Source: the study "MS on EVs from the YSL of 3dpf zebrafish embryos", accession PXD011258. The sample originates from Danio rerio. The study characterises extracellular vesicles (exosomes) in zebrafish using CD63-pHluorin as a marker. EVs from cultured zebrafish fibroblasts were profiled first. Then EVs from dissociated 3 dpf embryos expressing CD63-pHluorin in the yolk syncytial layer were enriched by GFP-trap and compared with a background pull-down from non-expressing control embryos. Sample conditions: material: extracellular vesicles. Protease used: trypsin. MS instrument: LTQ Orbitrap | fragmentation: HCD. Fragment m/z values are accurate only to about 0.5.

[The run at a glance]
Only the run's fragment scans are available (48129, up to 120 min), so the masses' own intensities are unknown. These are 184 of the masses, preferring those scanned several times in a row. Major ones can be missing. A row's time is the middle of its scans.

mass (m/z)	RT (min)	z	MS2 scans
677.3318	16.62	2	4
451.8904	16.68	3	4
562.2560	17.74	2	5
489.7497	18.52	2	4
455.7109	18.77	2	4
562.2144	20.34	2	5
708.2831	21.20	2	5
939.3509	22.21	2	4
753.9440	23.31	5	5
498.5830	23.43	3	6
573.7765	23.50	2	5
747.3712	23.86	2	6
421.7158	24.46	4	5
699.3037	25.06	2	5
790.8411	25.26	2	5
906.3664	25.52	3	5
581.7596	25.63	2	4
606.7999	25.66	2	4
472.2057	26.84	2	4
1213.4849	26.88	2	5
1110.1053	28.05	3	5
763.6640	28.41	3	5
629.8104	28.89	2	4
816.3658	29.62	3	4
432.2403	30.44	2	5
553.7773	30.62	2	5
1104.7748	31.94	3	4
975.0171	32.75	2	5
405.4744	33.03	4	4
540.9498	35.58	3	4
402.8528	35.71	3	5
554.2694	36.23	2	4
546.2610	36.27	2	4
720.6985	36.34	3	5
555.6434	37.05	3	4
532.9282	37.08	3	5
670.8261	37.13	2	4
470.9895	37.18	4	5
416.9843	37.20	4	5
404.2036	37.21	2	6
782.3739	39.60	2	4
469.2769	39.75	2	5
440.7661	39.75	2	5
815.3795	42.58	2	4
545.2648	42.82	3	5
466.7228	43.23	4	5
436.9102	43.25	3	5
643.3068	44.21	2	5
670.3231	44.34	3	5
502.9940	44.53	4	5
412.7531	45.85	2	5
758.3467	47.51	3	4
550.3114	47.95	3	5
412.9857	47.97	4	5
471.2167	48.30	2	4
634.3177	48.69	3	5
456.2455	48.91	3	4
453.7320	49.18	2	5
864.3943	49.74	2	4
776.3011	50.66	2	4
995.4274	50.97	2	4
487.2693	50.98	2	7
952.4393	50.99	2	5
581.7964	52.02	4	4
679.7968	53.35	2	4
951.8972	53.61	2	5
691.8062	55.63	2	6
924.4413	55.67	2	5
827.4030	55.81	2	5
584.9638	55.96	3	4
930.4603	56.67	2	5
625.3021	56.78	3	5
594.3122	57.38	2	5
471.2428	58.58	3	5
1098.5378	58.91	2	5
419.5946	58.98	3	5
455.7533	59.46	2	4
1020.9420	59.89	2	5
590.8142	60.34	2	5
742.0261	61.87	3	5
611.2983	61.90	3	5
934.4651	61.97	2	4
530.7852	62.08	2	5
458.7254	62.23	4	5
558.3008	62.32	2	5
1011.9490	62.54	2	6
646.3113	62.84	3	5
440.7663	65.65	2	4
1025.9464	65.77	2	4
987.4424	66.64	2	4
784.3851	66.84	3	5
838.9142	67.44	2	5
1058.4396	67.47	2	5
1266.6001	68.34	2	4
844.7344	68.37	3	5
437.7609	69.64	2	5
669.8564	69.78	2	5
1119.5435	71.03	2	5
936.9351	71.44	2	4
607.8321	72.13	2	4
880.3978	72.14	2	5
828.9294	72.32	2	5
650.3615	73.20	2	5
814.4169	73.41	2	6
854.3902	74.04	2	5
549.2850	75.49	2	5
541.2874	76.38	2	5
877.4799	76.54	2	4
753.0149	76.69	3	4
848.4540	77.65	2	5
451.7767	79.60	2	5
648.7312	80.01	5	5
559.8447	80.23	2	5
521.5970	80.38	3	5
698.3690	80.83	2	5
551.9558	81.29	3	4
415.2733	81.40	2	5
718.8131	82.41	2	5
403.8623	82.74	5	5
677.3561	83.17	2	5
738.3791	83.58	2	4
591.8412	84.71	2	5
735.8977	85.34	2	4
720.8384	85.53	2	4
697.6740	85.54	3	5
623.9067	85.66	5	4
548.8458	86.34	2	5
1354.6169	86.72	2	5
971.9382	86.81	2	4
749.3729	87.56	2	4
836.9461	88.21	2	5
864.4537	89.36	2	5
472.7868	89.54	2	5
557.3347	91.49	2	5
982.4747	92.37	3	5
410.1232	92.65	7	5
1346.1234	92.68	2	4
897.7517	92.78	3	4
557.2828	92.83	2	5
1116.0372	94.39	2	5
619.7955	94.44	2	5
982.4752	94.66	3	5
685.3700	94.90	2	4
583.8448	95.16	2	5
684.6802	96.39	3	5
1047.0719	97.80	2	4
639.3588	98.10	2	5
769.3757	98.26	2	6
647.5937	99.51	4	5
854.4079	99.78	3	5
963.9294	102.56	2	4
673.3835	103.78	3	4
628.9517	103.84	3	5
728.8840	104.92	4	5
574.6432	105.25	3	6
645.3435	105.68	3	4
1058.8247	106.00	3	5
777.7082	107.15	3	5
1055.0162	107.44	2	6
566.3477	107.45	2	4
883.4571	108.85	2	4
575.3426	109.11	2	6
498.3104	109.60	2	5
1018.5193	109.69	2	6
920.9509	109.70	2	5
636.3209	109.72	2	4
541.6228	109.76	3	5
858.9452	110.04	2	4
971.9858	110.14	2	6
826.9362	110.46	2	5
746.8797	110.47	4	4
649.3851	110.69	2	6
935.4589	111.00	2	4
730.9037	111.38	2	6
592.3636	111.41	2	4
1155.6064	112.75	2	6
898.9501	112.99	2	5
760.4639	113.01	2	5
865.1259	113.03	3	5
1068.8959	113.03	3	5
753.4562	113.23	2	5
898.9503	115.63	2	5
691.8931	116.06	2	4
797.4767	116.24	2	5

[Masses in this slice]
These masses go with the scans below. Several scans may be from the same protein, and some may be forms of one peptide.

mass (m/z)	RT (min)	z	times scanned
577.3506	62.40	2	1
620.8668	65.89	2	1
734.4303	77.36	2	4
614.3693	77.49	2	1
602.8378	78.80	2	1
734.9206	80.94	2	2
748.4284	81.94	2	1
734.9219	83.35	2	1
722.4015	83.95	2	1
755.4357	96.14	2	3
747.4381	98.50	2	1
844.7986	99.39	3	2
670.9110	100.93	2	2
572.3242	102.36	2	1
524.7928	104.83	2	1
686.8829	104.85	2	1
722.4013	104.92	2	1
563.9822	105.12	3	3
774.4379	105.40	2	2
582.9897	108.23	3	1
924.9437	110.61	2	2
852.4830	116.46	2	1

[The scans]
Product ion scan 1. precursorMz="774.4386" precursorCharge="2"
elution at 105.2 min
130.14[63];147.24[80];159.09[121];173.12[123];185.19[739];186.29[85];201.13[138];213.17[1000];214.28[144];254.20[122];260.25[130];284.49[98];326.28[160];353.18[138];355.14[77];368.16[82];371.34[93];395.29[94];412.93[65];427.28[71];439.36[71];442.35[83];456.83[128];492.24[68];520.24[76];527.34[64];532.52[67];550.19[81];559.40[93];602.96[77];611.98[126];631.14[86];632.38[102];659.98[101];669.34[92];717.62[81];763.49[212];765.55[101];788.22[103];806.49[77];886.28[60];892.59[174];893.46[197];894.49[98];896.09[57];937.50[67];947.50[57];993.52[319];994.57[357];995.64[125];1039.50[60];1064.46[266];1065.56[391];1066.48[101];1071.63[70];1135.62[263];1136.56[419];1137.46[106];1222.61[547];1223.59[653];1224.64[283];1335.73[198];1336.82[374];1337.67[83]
Fragment matches:
130.14 y1-NH3
147.24 y1
185.19 a2
213.17 b2
260.25 y2
326.28 b3
355.14 y3-H2O
395.29 b4-H2O
520.24 y4
527.34 a6
559.40 y10-H2O++
602.96 y11-H2O++
611.98 y11++
632.38 y5-NH3
763.49 y6
765.55 precursor-H2O++
892.59 y7
993.52 y8
1064.46 y9
1135.62 y10
1222.61 y11
1335.73 y12
Possible sequences:
1. VLLSAATENT(+27.99)FLLK 85%
2. another sequence or form 15%
From: Vitellogenin 2 (vtg2, Q1MTC4)

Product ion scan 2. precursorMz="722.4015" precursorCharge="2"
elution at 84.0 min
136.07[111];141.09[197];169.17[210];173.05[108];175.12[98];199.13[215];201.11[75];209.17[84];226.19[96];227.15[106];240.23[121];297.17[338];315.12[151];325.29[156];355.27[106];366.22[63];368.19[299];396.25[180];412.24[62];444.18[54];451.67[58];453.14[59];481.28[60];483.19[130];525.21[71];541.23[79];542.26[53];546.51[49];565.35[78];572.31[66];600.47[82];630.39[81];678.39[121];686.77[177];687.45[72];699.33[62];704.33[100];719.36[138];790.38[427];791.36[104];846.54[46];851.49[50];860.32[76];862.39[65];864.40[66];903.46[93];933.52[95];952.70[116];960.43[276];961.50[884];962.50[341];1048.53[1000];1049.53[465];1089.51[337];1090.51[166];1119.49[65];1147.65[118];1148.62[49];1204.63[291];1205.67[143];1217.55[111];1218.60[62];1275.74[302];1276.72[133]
Fragment matches:
136.07 Y immonium
141.09 a2
169.17 b2
175.12 y1
240.23 b3
297.17 b4
368.19 a5
396.25 b5
481.28 y8++
483.19 b6
565.35 y4
678.39 y5
846.54 y7-H2O
851.49 a10
864.40 y7
961.50 y8
962.50 y8 isotope
1048.53 y9
1049.53 y9 isotope
1089.51 b12-NH3
1090.51 b12-NH3 isotope
1147.65 y10
1148.62 y10 isotope
1204.63 y11
1205.67 y11 isotope
1275.74 y12
1276.72 y12 isotope
Possible sequences:
1. APAGVSPSVLNLYR 99%
From: Vitellogenin 2 (vtg2, Q1MTC4)

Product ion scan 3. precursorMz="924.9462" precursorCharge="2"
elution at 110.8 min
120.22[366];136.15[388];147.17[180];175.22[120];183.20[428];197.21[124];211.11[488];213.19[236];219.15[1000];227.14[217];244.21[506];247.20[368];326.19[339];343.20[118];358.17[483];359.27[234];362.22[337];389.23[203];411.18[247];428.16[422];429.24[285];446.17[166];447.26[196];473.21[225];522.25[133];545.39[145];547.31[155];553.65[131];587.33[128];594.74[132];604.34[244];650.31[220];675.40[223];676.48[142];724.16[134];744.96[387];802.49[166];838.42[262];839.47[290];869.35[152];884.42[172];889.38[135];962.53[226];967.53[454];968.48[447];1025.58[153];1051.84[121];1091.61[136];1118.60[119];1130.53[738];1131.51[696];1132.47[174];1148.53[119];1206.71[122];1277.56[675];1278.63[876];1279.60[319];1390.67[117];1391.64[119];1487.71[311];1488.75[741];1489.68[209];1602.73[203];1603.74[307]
Fragment matches:
136.15 Y immonium
147.17 y1
219.15 a2
227.14 y2-NH3
244.21 y2
247.20 b2
362.22 b3
428.16 y3-H2O
446.17 y3
547.31 y4
587.33 y5-NH3
604.34 y5
675.40 y6
838.42 y7
967.53 y8
1130.53 y9
1277.56 y10
1390.67 y11
1391.64 y11 isotope
1487.71 y12
1602.73 y13
Possible sequences:
1. FVDPLFYEYAGTW(+15.99)PK 75%
2. another sequence or form 25%
From: Vitellogenin 2 (vtg2, Q1MTC4), if the peptide is right

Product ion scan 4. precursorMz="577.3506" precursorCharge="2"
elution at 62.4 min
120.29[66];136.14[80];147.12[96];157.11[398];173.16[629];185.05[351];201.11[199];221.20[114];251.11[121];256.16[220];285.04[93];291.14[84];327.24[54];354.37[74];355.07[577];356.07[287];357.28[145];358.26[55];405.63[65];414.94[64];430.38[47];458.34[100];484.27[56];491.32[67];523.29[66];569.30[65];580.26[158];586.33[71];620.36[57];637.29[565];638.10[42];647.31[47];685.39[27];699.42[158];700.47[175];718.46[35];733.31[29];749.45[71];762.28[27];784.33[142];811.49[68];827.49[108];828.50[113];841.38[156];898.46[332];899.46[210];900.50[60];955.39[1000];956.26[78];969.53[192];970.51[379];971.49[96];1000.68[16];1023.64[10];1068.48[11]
Fragment matches:
147.12 y1
157.11 a2
185.05 b2
256.16 b3
327.24 b4
357.28 y3
458.34 y4
569.30 y5-NH3
586.33 y5
699.42 y6
827.49 y7
898.46 y8
899.46 y8 isotope
969.53 y9
Possible sequences:
1. ALAAQLQTPIK 99%
From: Vitellogenin 2 (vtg2, Q1MTC4)

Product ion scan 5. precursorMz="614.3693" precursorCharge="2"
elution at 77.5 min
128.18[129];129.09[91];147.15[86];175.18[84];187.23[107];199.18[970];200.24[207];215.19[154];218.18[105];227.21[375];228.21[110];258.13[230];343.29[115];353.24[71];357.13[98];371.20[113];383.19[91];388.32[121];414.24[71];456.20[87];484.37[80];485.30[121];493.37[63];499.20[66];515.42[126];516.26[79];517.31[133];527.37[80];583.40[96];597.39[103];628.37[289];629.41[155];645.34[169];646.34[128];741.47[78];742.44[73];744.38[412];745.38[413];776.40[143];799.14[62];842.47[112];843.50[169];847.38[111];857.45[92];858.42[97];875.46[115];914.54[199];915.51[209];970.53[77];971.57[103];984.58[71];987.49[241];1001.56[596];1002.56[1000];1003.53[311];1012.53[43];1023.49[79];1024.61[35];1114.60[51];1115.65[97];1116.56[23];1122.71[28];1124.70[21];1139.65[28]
Fragment matches:
147.15 y1
199.18 a2
218.18 y2
227.21 b2
343.29 a4
353.24 b4-H2O
371.20 b4
388.32 y4
484.37 b5
499.20 y5-H2O
517.31 y5
583.40 b6
628.37 y6-NH3
629.41 y6-NH3 isotope
645.34 y6
744.38 y7
857.45 y8
914.54 y9
984.58 y10-NH3
1001.56 y10
1114.60 y11
Possible sequences:
1. LLSGIVQEGLAK 99%
From: Vitellogenin 2 (vtg2, Q1MTC4)

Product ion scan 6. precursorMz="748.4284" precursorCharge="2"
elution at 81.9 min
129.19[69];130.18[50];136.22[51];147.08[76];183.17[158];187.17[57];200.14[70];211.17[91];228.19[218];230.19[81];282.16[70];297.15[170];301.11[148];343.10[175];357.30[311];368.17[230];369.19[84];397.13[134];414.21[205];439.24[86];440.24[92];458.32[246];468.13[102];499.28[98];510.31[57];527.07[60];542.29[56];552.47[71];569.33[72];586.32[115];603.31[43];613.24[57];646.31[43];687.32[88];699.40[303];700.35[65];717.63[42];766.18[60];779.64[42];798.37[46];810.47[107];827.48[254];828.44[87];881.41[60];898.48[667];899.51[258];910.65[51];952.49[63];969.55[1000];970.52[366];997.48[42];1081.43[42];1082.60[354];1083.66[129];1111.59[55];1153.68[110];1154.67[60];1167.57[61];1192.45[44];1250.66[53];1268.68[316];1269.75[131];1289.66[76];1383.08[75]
Compared with scan 4, the neutral mass is about 342.16 Da heavier. Shared peaks include scan 4's y1, y3, y4, y5, y6, y7, y8 and y9.
Fragment matches:
129.19 y1-H2O
147.08 y1
200.14 a2
211.17 b2-NH3
228.19 b2
343.10 b3
357.30 y3
397.13 b4-NH3
414.21 b4
440.24 y4-H2O
458.32 y4
499.28 a5
510.31 b5-NH3
569.33 y5-NH3
586.32 y5
699.40 y6
700.35 y6 isotope
810.47 y7-NH3
827.48 y7
828.44 y7 isotope
881.41 y8-NH3
898.48 y8
899.51 y8 isotope
910.65 b9
952.49 y9-NH3
969.55 y9
970.52 y9 isotope
1082.60 y10
1083.66 y10 isotope
1111.59 a11
1153.68 y11
1154.67 y11 isotope
1250.66 y12-H2O
1268.68 y12
1269.75 y12 isotope
Possible sequences:
1. LNS(+27.99)ALAAQLQTPIK 90%
From: Vitellogenin 2 (vtg2, Q1MTC4)

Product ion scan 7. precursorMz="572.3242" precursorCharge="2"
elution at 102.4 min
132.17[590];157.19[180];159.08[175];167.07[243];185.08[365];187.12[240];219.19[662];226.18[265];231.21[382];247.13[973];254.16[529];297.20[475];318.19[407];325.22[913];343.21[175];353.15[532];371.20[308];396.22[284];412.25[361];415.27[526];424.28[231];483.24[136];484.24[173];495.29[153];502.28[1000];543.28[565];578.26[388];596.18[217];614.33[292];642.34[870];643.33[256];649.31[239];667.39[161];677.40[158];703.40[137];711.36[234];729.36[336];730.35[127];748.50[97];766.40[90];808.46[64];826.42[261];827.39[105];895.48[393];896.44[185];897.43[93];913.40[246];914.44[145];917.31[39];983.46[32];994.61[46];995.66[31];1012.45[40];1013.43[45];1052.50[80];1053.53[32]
Fragment matches:
132.17 y1
219.19 a2
231.21 y2
247.13 b2
318.19 y3 or b3
415.27 y4 or b4
484.24 y5-H2O
502.28 y5
543.28 b6
614.33 a7
642.34 b7
643.33 b7 isotope
711.36 b8-H2O or y8-H2O
729.36 y8
730.35 y8 isotope
826.42 y9 or b9
895.48 b10-H2O
896.44 b10-H2O isotope
913.40 b10
914.44 b10 isotope
994.61 b11-H2O
995.66 b11-H2O isotope
1012.45 b11
Possible sequences:
1. VFAPAGVSPSVL 99%
From: Vitellogenin 2 (vtg2, Q1MTC4)

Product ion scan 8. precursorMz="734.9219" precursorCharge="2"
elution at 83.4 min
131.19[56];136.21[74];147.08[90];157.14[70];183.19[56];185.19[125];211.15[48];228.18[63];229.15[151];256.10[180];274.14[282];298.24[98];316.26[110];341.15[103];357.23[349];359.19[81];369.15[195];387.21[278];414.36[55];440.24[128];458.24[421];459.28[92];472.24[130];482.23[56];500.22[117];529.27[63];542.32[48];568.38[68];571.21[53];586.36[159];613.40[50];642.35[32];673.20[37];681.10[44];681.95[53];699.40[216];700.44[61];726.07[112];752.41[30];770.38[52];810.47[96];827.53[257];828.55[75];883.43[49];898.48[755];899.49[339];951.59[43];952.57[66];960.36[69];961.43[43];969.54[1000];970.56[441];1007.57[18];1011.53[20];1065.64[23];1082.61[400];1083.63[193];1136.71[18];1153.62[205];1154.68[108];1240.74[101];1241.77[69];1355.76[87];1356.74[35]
Relative to scan 6, this peptide measures about 27.01 Da lighter. Recurring here: that scan's y4, y5, y6, y7, y8, y9, y10 and y11. Shifted by that mass: scan 6's b3 to 316.26, b4 to 387.21, b9 to 883.43.
Fragment matches:
147.08 y1
211.15 b2-H2O
229.15 b2
298.24 b3-H2O
316.26 b3
357.23 y3
359.19 a4
369.15 b4-H2O
387.21 b4
414.36 y7++
440.24 y4-H2O
458.24 y4
459.28 y4 isotope
472.24 a5
482.23 b5-H2O
500.22 b5
571.21 b6
586.36 y5
642.35 b7
699.40 y6
700.44 y6 isotope
726.07 precursor-H2O++
752.41 b8-H2O
770.38 b8
810.47 y7-NH3
827.53 y7
828.55 y7 isotope
883.43 b9
898.48 y8
899.49 y8 isotope
951.59 y9-H2O
952.57 y9-NH3
969.54 y9
970.56 y9 isotope
1011.53 b10
1065.64 y10-NH3
1082.61 y10
1083.63 y10 isotope
1136.71 y11-NH3
1153.62 y11
1154.68 y11 isotope
1240.74 y12
1241.77 y12 isotope
1355.76 y13
1356.74 y13 isotope
Possible sequences:
1. LN(+0.98)SALAAQLQTPIK 98%
From: Vitellogenin 2 (vtg2, Q1MTC4)

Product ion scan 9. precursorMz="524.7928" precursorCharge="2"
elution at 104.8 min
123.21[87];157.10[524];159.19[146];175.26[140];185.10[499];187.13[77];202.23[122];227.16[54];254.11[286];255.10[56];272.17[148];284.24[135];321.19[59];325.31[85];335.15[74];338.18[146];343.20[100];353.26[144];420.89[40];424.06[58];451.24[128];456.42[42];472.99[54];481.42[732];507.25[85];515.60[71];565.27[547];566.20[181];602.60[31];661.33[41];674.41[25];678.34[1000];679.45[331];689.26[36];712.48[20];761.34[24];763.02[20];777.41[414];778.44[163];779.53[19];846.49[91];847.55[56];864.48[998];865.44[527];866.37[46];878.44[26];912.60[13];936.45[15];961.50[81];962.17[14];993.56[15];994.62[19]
Against scan 2, this peptide measures about 395.22 Da lighter. The peaks in common include that scan's y1, y4, y5, y7, y8 and y8++.
Fragment matches:
157.10 a2
175.26 y1
185.10 b2
254.11 b3-H2O
272.17 b3
321.19 y2-NH3
338.18 y2
343.20 a4
353.26 b4-H2O
451.24 y3
481.42 y8++
565.27 y4
566.20 y4 isotope
661.33 y5-NH3
678.34 y5
679.45 y5 isotope
777.41 y6
778.44 y6 isotope
846.49 y7-H2O or a8
864.48 y7
865.44 y7 isotope
961.50 y8
Possible sequences:
1. SPSVLNLYR 99%
From: Vitellogenin 2 (vtg2, Q1MTC4)

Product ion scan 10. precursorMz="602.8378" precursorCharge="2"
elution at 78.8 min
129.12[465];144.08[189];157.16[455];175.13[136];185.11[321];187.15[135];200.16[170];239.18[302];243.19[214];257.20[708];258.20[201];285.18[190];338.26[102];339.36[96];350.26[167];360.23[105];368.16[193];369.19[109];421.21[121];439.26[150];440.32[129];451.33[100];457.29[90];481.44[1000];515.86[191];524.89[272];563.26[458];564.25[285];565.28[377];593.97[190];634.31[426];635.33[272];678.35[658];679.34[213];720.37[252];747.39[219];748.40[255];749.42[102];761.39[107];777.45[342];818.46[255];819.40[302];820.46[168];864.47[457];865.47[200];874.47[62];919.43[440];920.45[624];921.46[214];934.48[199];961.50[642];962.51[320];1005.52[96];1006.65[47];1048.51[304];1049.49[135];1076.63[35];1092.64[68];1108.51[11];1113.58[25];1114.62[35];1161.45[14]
Against scan 9, the neutral mass is about 156.09 Da heavier. The peaks in common include scan 9's y2, y3, y4, y5, y6, y7, y8 and y8++.
Fragment matches:
129.12 a2
157.16 b2
175.13 y1
338.26 y2
451.33 y3
481.44 y8++
524.89 y9++
565.28 y4
593.97 precursor-H2O++
678.35 y5
679.34 y5 isotope
777.45 y6
864.47 y7
865.47 y7 isotope
961.50 y8
962.51 y8 isotope
1048.51 y9
1049.49 y9 isotope
Possible sequences:
1. GVSPSVLNLYR 99%
From: Vitellogenin 2 (vtg2, Q1MTC4)

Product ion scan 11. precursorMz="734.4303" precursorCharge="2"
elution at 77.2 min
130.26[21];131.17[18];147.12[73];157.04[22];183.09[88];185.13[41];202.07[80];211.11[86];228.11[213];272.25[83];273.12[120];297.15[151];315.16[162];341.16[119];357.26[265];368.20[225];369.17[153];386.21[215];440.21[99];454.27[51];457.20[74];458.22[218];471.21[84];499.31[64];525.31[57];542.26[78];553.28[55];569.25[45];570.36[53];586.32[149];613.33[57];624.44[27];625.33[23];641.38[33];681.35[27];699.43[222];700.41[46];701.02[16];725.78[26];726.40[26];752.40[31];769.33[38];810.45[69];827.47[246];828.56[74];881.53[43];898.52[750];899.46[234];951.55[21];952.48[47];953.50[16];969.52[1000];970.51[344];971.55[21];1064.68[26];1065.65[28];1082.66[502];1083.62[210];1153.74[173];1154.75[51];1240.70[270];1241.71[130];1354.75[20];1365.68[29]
Relative to scan 8, the neutral mass is about 0.98 Da lighter. The peaks in common include that scan's y5, y6, y7, y8, y9, y10, y11 and y12.
Fragment matches:
147.12 y1
211.11 b2-NH3
228.11 b2
297.15 b3-H2O
315.16 b3
357.26 y3
368.20 b4-H2O
386.21 b4
440.21 y4-H2O
458.22 y4
471.21 a5
499.31 b5
542.26 a6
553.28 b6-NH3
569.25 y5-NH3
570.36 b6
586.32 y5
613.33 a7
624.44 b7-NH3
641.38 b7
681.35 y6-H2O
699.43 y6
700.41 y6 isotope
752.40 b8-NH3
769.33 b8
810.45 y7-NH3
827.47 y7
828.56 y7 isotope
881.53 y8-NH3
898.52 y8
899.46 y8 isotope
951.55 y9-H2O
952.48 y9-NH3
953.50 y9-NH3 isotope
969.52 y9
970.51 y9 isotope
1064.68 y10-H2O
1065.65 y10-NH3
1082.66 y10
1083.62 y10 isotope
1153.74 y11
1154.75 y11 isotope
1240.70 y12
1241.71 y12 isotope
1354.75 y13
Possible sequences:
1. LNSALAAQLQTPIK 99%
From: Vitellogenin 2 (vtg2, Q1MTC4)

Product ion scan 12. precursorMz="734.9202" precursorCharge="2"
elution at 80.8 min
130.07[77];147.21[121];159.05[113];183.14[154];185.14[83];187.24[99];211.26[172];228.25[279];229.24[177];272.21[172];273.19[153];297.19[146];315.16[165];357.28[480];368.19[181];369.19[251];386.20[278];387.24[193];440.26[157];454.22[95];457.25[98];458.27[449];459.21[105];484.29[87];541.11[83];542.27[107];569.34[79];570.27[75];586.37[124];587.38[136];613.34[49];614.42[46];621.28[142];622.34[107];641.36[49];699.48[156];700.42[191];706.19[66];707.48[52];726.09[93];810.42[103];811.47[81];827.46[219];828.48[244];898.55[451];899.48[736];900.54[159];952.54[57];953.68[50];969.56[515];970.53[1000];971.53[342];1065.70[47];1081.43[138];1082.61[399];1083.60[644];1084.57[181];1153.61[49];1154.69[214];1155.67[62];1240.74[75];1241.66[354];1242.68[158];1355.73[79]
Same precursor as scan 8, but 3 min earlier. A modification may sit on another residue here, which would move the fragments between the two sites. Shared peaks include scan 8's y1, y3, y4 and y13.
Fragment matches:
130.07 y1-NH3
147.21 y1
228.25 b2
297.19 b3-H2O
315.16 b3
357.28 y3
368.19 b4-H2O
369.19 b4-NH3
386.20 b4
440.26 y4-H2O
458.27 y4
459.21 y4 isotope
542.27 y10++ or a6
569.34 y5-H2O
587.38 y5
613.34 a7
621.28 y12++
641.36 b7
700.42 y6
726.09 precursor-H2O++
810.42 y7-H2O
828.48 y7
899.48 y8
900.54 y8 isotope
952.54 y9-H2O
970.53 y9
971.53 y9 isotope
1065.70 y10-H2O
1083.60 y10
1084.57 y10 isotope
1154.69 y11
1155.67 y11 isotope
1241.66 y12
1242.68 y12 isotope
1355.73 y13
Possible sequences:
1. LNSALAAQLQ(+0.98)TPIK 80%
2. LNSALAAQ(+0.98)LQTPIK 20%
These differ only in where the modification sits.
From: Vitellogenin 2 (vtg2, Q1MTC4)

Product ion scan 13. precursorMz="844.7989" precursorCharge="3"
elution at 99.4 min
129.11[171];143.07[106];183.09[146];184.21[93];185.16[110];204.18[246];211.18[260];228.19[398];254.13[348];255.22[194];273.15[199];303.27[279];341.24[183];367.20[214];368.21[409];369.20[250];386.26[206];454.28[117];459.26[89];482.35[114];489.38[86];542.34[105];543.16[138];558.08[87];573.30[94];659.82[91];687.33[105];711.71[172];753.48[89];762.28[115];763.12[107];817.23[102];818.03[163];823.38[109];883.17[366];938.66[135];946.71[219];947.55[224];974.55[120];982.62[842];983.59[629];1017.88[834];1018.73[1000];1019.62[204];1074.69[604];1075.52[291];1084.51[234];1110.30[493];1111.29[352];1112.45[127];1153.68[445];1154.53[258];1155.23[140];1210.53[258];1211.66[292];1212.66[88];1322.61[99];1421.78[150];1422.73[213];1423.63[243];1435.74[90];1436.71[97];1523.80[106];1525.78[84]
Compared with scan 11, the neutral mass is about 1064.53 Da heavier. Recurring here: that scan's b2 and b4. Shifted by that mass: that scan's y1 to 1211.66 (y11 here), y3 to 1421.78 (y13 here).
Fragment matches:
129.11 y1-H2O
204.18 y2
211.18 b2-NH3
228.19 b2
303.27 y3
368.21 b4-H2O
386.26 b4
459.26 y5
482.35 b5-NH3
542.34 a6 or y10++
573.30 y6
711.71 y13++
762.28 y14++
946.71 y17++
1017.88 y19++
1210.53 y23++
1211.66 y11
1212.66 y11 isotope
1421.78 y13
Possible sequences:
1. LNSALAAQLQTPIKFEYANGVVGK 99%
From: Vitellogenin 2 (vtg2, Q1MTC4)

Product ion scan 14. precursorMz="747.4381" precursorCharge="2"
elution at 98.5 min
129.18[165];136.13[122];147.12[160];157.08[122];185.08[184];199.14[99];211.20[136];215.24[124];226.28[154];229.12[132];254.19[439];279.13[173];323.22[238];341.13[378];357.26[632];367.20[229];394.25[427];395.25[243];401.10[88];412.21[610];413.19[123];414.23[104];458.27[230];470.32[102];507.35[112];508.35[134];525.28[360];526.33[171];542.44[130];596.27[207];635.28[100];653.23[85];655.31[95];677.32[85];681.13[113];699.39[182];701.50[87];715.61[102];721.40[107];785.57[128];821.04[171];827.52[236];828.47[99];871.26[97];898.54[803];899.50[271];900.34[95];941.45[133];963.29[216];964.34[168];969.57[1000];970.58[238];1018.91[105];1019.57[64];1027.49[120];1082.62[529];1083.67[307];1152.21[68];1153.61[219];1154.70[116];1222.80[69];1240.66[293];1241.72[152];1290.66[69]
Compared with scan 11, the neutral mass is about 26.02 Da heavier. The peaks in common include that scan's y4, y6, y7, y8, y9, y10, y11 and y12. Moved by the same mass: scan 11's b2 to 254.19, b3 to 341.13, b4 to 412.21, b5 to 525.28, b6 to 596.27.
Fragment matches:
147.12 y1
254.19 b2
323.22 b3-H2O
341.13 b3
357.26 y3
394.25 b4-H2O
412.21 b4
413.19 b4 isotope
458.27 y4
507.35 b5-H2O
508.35 b5-NH3
525.28 b5
526.33 b5 isotope
596.27 b6
699.39 y6
827.52 y7
828.47 y7 isotope
898.54 y8
899.50 y8 isotope
969.57 y9
970.58 y9 isotope
1019.57 b10-NH3
1082.62 y10
1083.67 y10 isotope
1153.61 y11
1154.70 y11 isotope
1222.80 y12-H2O
1240.66 y12
1241.72 y12 isotope
Possible sequences:
1. (+26.02)-LNSALAAQLQTPIK 85%
2. another sequence or form 15%
From: Vitellogenin 2 (vtg2, Q1MTC4)

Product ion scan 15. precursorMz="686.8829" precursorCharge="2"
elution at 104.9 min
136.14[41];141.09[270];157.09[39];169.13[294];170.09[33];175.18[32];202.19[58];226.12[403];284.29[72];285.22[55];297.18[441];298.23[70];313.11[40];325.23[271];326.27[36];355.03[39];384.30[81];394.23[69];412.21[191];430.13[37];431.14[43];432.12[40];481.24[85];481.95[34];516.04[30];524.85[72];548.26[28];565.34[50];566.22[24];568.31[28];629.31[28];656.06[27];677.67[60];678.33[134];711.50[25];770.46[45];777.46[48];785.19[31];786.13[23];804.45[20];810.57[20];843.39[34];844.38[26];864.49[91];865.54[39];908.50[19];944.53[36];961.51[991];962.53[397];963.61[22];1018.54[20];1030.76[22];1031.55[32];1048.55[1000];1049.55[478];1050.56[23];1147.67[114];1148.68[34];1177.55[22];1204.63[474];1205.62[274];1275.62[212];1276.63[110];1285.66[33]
Against scan 2, the neutral mass is about 71.04 Da lighter. The peaks in common include that scan's y1, y4, y7, y8, y9, y10, y11 and y12. Moved by the same mass: that scan's b3 to 169.13 (b2 here), b4 to 226.12 (b3 here), b5 to 325.23 (b4 here), b6 to 412.21 (b5 here).
Fragment matches:
136.14 Y immonium
141.09 a2
157.09 y1-H2O
169.13 b2
175.18 y1
226.12 b3
297.18 a4
325.23 b4
384.30 a5
394.23 b5-H2O
412.21 b5
481.24 y8++ or a6
524.85 y9++
548.26 y4-NH3
565.34 y4
566.22 y4 isotope
568.31 a7
777.46 y6
864.49 y7
865.54 y7 isotope
944.53 y8-NH3
961.51 y8
962.53 y8 isotope
1018.54 b11-NH3
1031.55 y9-NH3
1048.55 y9
1049.55 y9 isotope
1147.67 y10
1148.68 y10 isotope
1204.63 y11
1205.62 y11 isotope
1275.62 y12
1276.63 y12 isotope
Possible sequences:
1. PAGVSPSVLNLYR 99%
From: Vitellogenin 2 (vtg2, Q1MTC4)

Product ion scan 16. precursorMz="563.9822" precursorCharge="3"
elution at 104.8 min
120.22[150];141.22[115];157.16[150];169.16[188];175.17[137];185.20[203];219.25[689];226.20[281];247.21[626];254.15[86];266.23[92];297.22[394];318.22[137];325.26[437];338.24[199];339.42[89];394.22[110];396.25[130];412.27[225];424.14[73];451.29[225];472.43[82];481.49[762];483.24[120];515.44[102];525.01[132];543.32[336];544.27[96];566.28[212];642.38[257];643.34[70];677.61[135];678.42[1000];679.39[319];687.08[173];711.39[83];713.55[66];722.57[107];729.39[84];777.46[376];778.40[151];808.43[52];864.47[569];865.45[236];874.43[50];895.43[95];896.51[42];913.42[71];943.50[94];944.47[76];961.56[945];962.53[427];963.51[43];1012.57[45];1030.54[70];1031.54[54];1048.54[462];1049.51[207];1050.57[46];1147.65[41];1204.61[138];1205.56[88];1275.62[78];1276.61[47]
Relative to scan 2, the neutral mass is about 246.14 Da heavier. Shared peaks include that scan's y5, y7, y8, y8++, y9, y10, y11 and y12. Moved by the same mass: that scan's b4 to 543.32 (b6 here), b5 to 642.38 (b7 here), b6 to 729.39 (b8 here).
Fragment matches:
120.22 F immonium
157.16 y1-H2O
175.17 y1
219.25 a2
226.20 y3++
247.21 b2
318.22 b3
338.24 y2
451.29 y3
472.43 y8-H2O++
481.49 y8++
525.01 y9++
543.32 b6
544.27 b6 isotope
642.38 b7
643.34 b7 isotope
678.42 y5
679.39 y5 isotope
687.08 y13++
711.39 b8-H2O
713.55 y14-H2O++
722.57 y14++
729.39 b8
777.46 y6
778.40 y6 isotope
808.43 b9-H2O
864.47 y7
865.45 y7 isotope
913.42 b10
961.56 y8
962.53 y8 isotope
1012.57 b11
1030.54 y9-H2O
1048.54 y9
1049.51 y9 isotope
1147.65 y10
1204.61 y11
1205.56 y11 isotope
1275.62 y12
1276.61 y12 isotope
Possible sequences:
1. VFAPAGVSPSVLNLYR 99%
From: Vitellogenin 2 (vtg2, Q1MTC4)

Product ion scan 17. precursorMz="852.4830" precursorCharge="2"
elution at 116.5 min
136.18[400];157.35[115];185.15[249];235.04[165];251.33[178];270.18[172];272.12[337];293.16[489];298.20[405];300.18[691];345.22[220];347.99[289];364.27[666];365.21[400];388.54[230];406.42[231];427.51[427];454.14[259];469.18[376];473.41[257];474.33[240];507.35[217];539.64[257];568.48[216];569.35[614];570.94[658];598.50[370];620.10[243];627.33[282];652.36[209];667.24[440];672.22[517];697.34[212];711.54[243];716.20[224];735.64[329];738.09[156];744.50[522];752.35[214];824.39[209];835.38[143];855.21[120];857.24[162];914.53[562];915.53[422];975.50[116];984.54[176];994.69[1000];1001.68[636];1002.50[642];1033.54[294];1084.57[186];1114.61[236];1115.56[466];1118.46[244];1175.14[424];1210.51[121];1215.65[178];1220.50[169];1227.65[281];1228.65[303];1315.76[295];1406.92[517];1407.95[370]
Compared with scan 5, this peptide measures about 476.23 Da heavier. Recurring here: that scan's y4, y7, y9, y10 and y11.
Fragment matches:
293.16 b2
364.27 b3
388.54 y4
627.33 y6-H2O
744.50 y7
914.53 y9
915.53 y9 isotope
984.54 y10-NH3
1001.68 y10
1114.61 y11
1227.65 y12
Possible sequences:
1. YEALLLSGIVQEGLAK 99%
From: Vitellogenin 2 (vtg2, Q1MTC4)

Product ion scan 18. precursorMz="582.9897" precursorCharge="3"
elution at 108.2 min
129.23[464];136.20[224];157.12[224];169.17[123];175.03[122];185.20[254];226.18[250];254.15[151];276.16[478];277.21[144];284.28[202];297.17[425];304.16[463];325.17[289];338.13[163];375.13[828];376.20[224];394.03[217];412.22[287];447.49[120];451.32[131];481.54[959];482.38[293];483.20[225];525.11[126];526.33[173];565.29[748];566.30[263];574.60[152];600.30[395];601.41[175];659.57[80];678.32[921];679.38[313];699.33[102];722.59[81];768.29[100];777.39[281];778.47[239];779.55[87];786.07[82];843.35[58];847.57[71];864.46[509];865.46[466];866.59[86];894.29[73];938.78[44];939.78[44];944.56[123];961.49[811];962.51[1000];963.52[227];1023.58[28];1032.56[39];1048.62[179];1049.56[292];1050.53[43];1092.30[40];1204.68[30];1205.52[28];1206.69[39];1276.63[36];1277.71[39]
Relative to scan 16, the neutral mass is about 57.02 Da heavier. The peaks in common include scan 16's y5, y6, y7, y8, y8++, y9, y11 and y14++. Shifted by that mass: that scan's b2 to 304.16, b3 to 375.13, b6 to 600.30, b7 to 699.33.
Fragment matches:
157.12 b1 or y1-H2O
175.03 y1
226.18 y3++
276.16 a2
304.16 b2
338.13 y2
375.13 b3
376.20 b3 isotope
394.03 b8++
451.32 y3
481.54 y8++
526.33 b11-H2O++
565.29 y4
566.30 y4 isotope
574.60 y10++
600.30 b6
601.41 b6 isotope
678.32 y5
679.38 y5 isotope
699.33 b7
722.59 y14++
777.39 y6
847.57 y7-NH3
864.46 y7
961.49 y8
1048.62 y9
1204.68 y11
1205.52 y11 isotope
Possible sequences:
1. (+57.02)-VFAPAGVSPSVLNLYR 90%
From: Vitellogenin 2 (vtg2, Q1MTC4)

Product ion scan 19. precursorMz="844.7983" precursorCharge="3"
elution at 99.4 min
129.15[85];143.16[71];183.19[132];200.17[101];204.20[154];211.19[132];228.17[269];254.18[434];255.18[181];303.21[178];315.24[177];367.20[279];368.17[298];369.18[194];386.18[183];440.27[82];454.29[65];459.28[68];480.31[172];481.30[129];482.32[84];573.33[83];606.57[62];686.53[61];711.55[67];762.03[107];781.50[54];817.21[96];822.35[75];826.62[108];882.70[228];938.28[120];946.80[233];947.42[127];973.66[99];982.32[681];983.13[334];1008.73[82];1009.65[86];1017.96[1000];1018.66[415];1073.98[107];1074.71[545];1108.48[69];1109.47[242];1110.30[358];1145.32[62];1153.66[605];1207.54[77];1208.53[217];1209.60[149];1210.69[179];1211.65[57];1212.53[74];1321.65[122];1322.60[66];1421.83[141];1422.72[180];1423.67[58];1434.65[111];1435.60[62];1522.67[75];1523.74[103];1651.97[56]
Same precursor as scan 13 and at about the same time. Recurring here: that scan's y3, y5, y6, y13, y13++, y14++, y17++ and y19++.
Fragment matches:
129.15 y1-H2O
200.17 a2
204.20 y2
211.19 b2-NH3
228.17 b2
303.21 y3
315.24 b3
368.17 b4-H2O
386.18 b4
459.28 y5
573.33 y6
606.57 y11++
711.55 y13++
762.03 y14++
817.21 y15-H2O++
882.70 y16++
946.80 y17++
982.32 y18++
1008.73 y19-H2O++
1017.96 y19++
1073.98 y20++
1109.47 y21++
1321.65 b13
1322.60 b13 isotope
1421.83 y13
Possible sequences:
1. LNSALAAQLQTPIKFEYANGVVGK 99%
From: Vitellogenin 2 (vtg2, Q1MTC4)

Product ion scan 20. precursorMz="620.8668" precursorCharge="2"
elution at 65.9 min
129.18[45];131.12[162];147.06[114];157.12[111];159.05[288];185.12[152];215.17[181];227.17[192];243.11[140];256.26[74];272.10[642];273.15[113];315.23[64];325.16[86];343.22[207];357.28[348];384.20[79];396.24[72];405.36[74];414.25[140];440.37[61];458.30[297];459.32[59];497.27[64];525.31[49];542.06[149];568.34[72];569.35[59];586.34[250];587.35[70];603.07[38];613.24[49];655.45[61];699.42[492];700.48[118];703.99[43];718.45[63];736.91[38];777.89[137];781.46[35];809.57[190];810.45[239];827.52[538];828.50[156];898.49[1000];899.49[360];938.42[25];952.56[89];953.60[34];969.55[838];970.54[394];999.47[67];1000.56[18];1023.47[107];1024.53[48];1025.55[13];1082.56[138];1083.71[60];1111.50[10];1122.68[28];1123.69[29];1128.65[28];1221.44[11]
Compared with scan 4, this peptide measures about 87.03 Da heavier. The peaks in common include scan 4's y1, y3, y4, y5, y6, y7, y8 and y9. Moved by the same mass: that scan's b2 to 272.10 (b3 here), b3 to 343.22 (b4 here), b4 to 414.25 (b5 here).
Fragment matches:
129.18 y1-H2O
131.12 a2
147.06 y1
159.05 b2
243.11 y2-NH3
272.10 b3
315.23 a4
325.16 b4-H2O
343.22 b4
357.28 y3
396.24 b5-H2O
405.36 y7-H2O++
414.25 b5
440.37 y4-H2O
458.30 y4
459.32 y4 isotope
525.31 b6-NH3
542.06 y10++
586.34 y5
587.35 y5 isotope
655.45 b7
699.42 y6
700.48 y6 isotope
810.45 y7-NH3
827.52 y7
828.50 y7 isotope
898.49 y8
899.49 y8 isotope
952.56 y9-NH3
969.55 y9
970.54 y9 isotope
1082.56 y10
1083.71 y10 isotope
Possible sequences:
1. SALAAQLQTPIK 99%
From: Vitellogenin 2 (vtg2, Q1MTC4)

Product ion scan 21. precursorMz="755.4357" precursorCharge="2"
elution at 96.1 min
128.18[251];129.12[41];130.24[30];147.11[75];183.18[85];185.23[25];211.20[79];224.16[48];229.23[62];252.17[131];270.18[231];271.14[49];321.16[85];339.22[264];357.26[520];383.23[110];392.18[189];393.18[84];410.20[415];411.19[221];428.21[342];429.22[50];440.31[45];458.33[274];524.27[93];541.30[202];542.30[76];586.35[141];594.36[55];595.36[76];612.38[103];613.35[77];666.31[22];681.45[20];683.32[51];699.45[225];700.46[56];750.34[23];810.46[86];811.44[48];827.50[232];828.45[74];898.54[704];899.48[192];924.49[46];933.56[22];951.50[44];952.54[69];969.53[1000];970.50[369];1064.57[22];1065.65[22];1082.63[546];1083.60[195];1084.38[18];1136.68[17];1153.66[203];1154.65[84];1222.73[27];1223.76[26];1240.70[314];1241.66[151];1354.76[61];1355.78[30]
Compared with scan 11, the neutral mass is about 42.01 Da heavier. The peaks in common include that scan's y5, y6, y7, y8, y9, y10, y12 and y13. Shifted by that mass: scan 11's b2 to 270.18, b4 to 428.21, b5 to 541.30, b6 to 612.38, b7 to 683.32.
Fragment matches:
128.18 a1
147.11 y1
252.17 b2-H2O
270.18 b2
339.22 b3-H2O or y3-H2O
357.26 y3
410.20 b4-H2O
428.21 b4
429.22 b4 isotope
440.31 y4-H2O
458.33 y4
524.27 b5-NH3
541.30 b5
542.30 b5 isotope
586.35 y5
594.36 b6-H2O
595.36 b6-NH3
612.38 b6
666.31 b7-NH3
681.45 y6-H2O
683.32 b7
699.45 y6
700.46 y6 isotope
810.46 y7-NH3
811.44 b8
827.50 y7
828.45 y7 isotope
898.54 y8
899.48 y8 isotope
924.49 b9
951.50 y9-H2O
952.54 y9-NH3
969.53 y9
970.50 y9 isotope
1064.57 y10-H2O
1065.65 y10-NH3
1082.63 y10
1083.60 y10 isotope
1153.66 y11 or b11
1240.70 y12
1241.66 y12 isotope
1354.76 y13
1355.78 y13 isotope
Possible sequences:
1. (+42.01)-LNSALAAQLQTPIK 55%
2. another sequence or form 45%
From: Vitellogenin 2 (vtg2, Q1MTC4), if the peptide is right

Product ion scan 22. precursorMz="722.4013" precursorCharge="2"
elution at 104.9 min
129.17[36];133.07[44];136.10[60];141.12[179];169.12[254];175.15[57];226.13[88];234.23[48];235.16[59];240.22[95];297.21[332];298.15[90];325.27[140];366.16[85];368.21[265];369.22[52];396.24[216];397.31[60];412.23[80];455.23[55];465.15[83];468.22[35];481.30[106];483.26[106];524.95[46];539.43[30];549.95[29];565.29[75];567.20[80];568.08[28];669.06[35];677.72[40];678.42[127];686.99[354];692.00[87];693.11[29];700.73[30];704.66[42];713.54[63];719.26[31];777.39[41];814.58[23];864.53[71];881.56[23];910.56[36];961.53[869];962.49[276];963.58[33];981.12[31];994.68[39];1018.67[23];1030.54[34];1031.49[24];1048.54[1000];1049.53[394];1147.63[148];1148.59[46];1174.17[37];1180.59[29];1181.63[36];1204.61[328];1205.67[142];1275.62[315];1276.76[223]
The same precursor as scan 2, but 21 min later. Shared peaks include scan 2's y5, y7, y8, y8++, y9, y10, y11 and y12.
Fragment matches:
136.10 Y immonium
141.12 a2
169.12 b2
175.15 y1
240.22 b3
297.21 b4
368.21 a5
396.24 b5
397.31 b5 isotope
455.23 a6
465.15 b6-H2O
481.30 y8++
483.26 b6
524.95 y9++
565.29 y4
678.42 y5
686.99 y13++
713.54 precursor-H2O++
777.39 y6
864.53 y7
961.53 y8
962.49 y8 isotope
1030.54 y9-H2O
1048.54 y9
1049.53 y9 isotope
1147.63 y10
1148.59 y10 isotope
1204.61 y11
1205.67 y11 isotope
1275.62 y12
1276.76 y12 isotope
Possible sequences:
1. APAGVSPSVLNLYR 99%
From: Vitellogenin 2 (vtg2, Q1MTC4)

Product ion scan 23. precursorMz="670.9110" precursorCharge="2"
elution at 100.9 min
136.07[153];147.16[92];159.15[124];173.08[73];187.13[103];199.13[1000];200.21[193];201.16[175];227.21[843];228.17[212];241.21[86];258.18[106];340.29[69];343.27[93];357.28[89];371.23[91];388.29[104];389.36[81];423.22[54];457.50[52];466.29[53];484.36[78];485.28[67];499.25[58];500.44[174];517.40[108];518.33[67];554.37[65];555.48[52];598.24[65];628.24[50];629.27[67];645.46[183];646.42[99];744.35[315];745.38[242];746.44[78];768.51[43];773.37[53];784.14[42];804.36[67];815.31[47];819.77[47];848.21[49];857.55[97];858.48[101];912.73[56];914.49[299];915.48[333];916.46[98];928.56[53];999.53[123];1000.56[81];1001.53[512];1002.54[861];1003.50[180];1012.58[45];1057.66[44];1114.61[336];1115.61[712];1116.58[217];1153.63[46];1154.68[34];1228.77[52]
Relative to scan 5, this peptide measures about 113.08 Da heavier. Shared peaks include that scan's y4, y5, y6, y7, y8, y9, y10 and y11. Moved by the same mass: scan 5's b4 to 484.36 (b5 here).
Fragment matches:
147.16 y1
199.13 a2
227.21 b2
340.29 b3
371.23 y4-NH3
388.29 y4
466.29 b5-H2O
484.36 b5
499.25 y5-H2O
517.40 y5
628.24 y6-NH3
645.46 y6
646.42 y6 isotope
744.35 y7
857.55 y8
914.49 y9
1001.53 y10
1114.61 y11
Possible sequences:
1. LLLSGIVQEGLAK 99%
From: Vitellogenin 2 (vtg2, Q1MTC4)

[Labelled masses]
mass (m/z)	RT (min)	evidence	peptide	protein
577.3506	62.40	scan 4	ALAAQLQTPIK	vtg2
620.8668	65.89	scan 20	SALAAQLQTPIK	vtg2
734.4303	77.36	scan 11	LNSALAAQLQTPIK	vtg2
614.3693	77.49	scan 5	LLSGIVQEGLAK	vtg2
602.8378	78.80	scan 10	GVSPSVLNLYR	vtg2
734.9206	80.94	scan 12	LNSALAAQLQ(+0.98)TPIK (site uncertain)	vtg2
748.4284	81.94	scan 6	LNS(+27.99)ALAAQLQTPIK	vtg2
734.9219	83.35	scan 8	LN(+0.98)SALAAQLQTPIK	vtg2
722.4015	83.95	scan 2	APAGVSPSVLNLYR	vtg2
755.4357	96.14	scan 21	(+42.01)-LNSALAAQLQTPIK (uncertain)	vtg2, if the peptide is right
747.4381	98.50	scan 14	(+26.02)-LNSALAAQLQTPIK	vtg2
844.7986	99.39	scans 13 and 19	LNSALAAQLQTPIKFEYANGVVGK	vtg2
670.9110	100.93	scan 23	LLLSGIVQEGLAK	vtg2
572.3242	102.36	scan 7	VFAPAGVSPSVL	vtg2
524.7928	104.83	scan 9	SPSVLNLYR	vtg2
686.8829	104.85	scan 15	PAGVSPSVLNLYR	vtg2
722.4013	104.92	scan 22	APAGVSPSVLNLYR	vtg2
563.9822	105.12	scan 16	VFAPAGVSPSVLNLYR	vtg2
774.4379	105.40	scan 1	VLLSAATENT(+27.99)FLLK	vtg2
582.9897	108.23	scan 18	(+57.02)-VFAPAGVSPSVLNLYR	vtg2
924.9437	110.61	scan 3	FVDPLFYEYAGTW(+15.99)PK (uncertain)	vtg2, if the peptide is right
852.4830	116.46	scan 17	YEALLLSGIVQEGLAK	vtg2

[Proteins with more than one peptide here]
- Scans 1, 2, 4, 5, 6, 7, 8, 9, 10, 11, 12, 13, 14, 15, 16, 17, 18, 19, 20, 22 and 23: 14 peptides of Vitellogenin 2 (vtg2, Q1MTC4). These scans cover residues 34-49, 58-71 and 95-134 of its 1631 residues. Scans 3 and 21 may belong here too.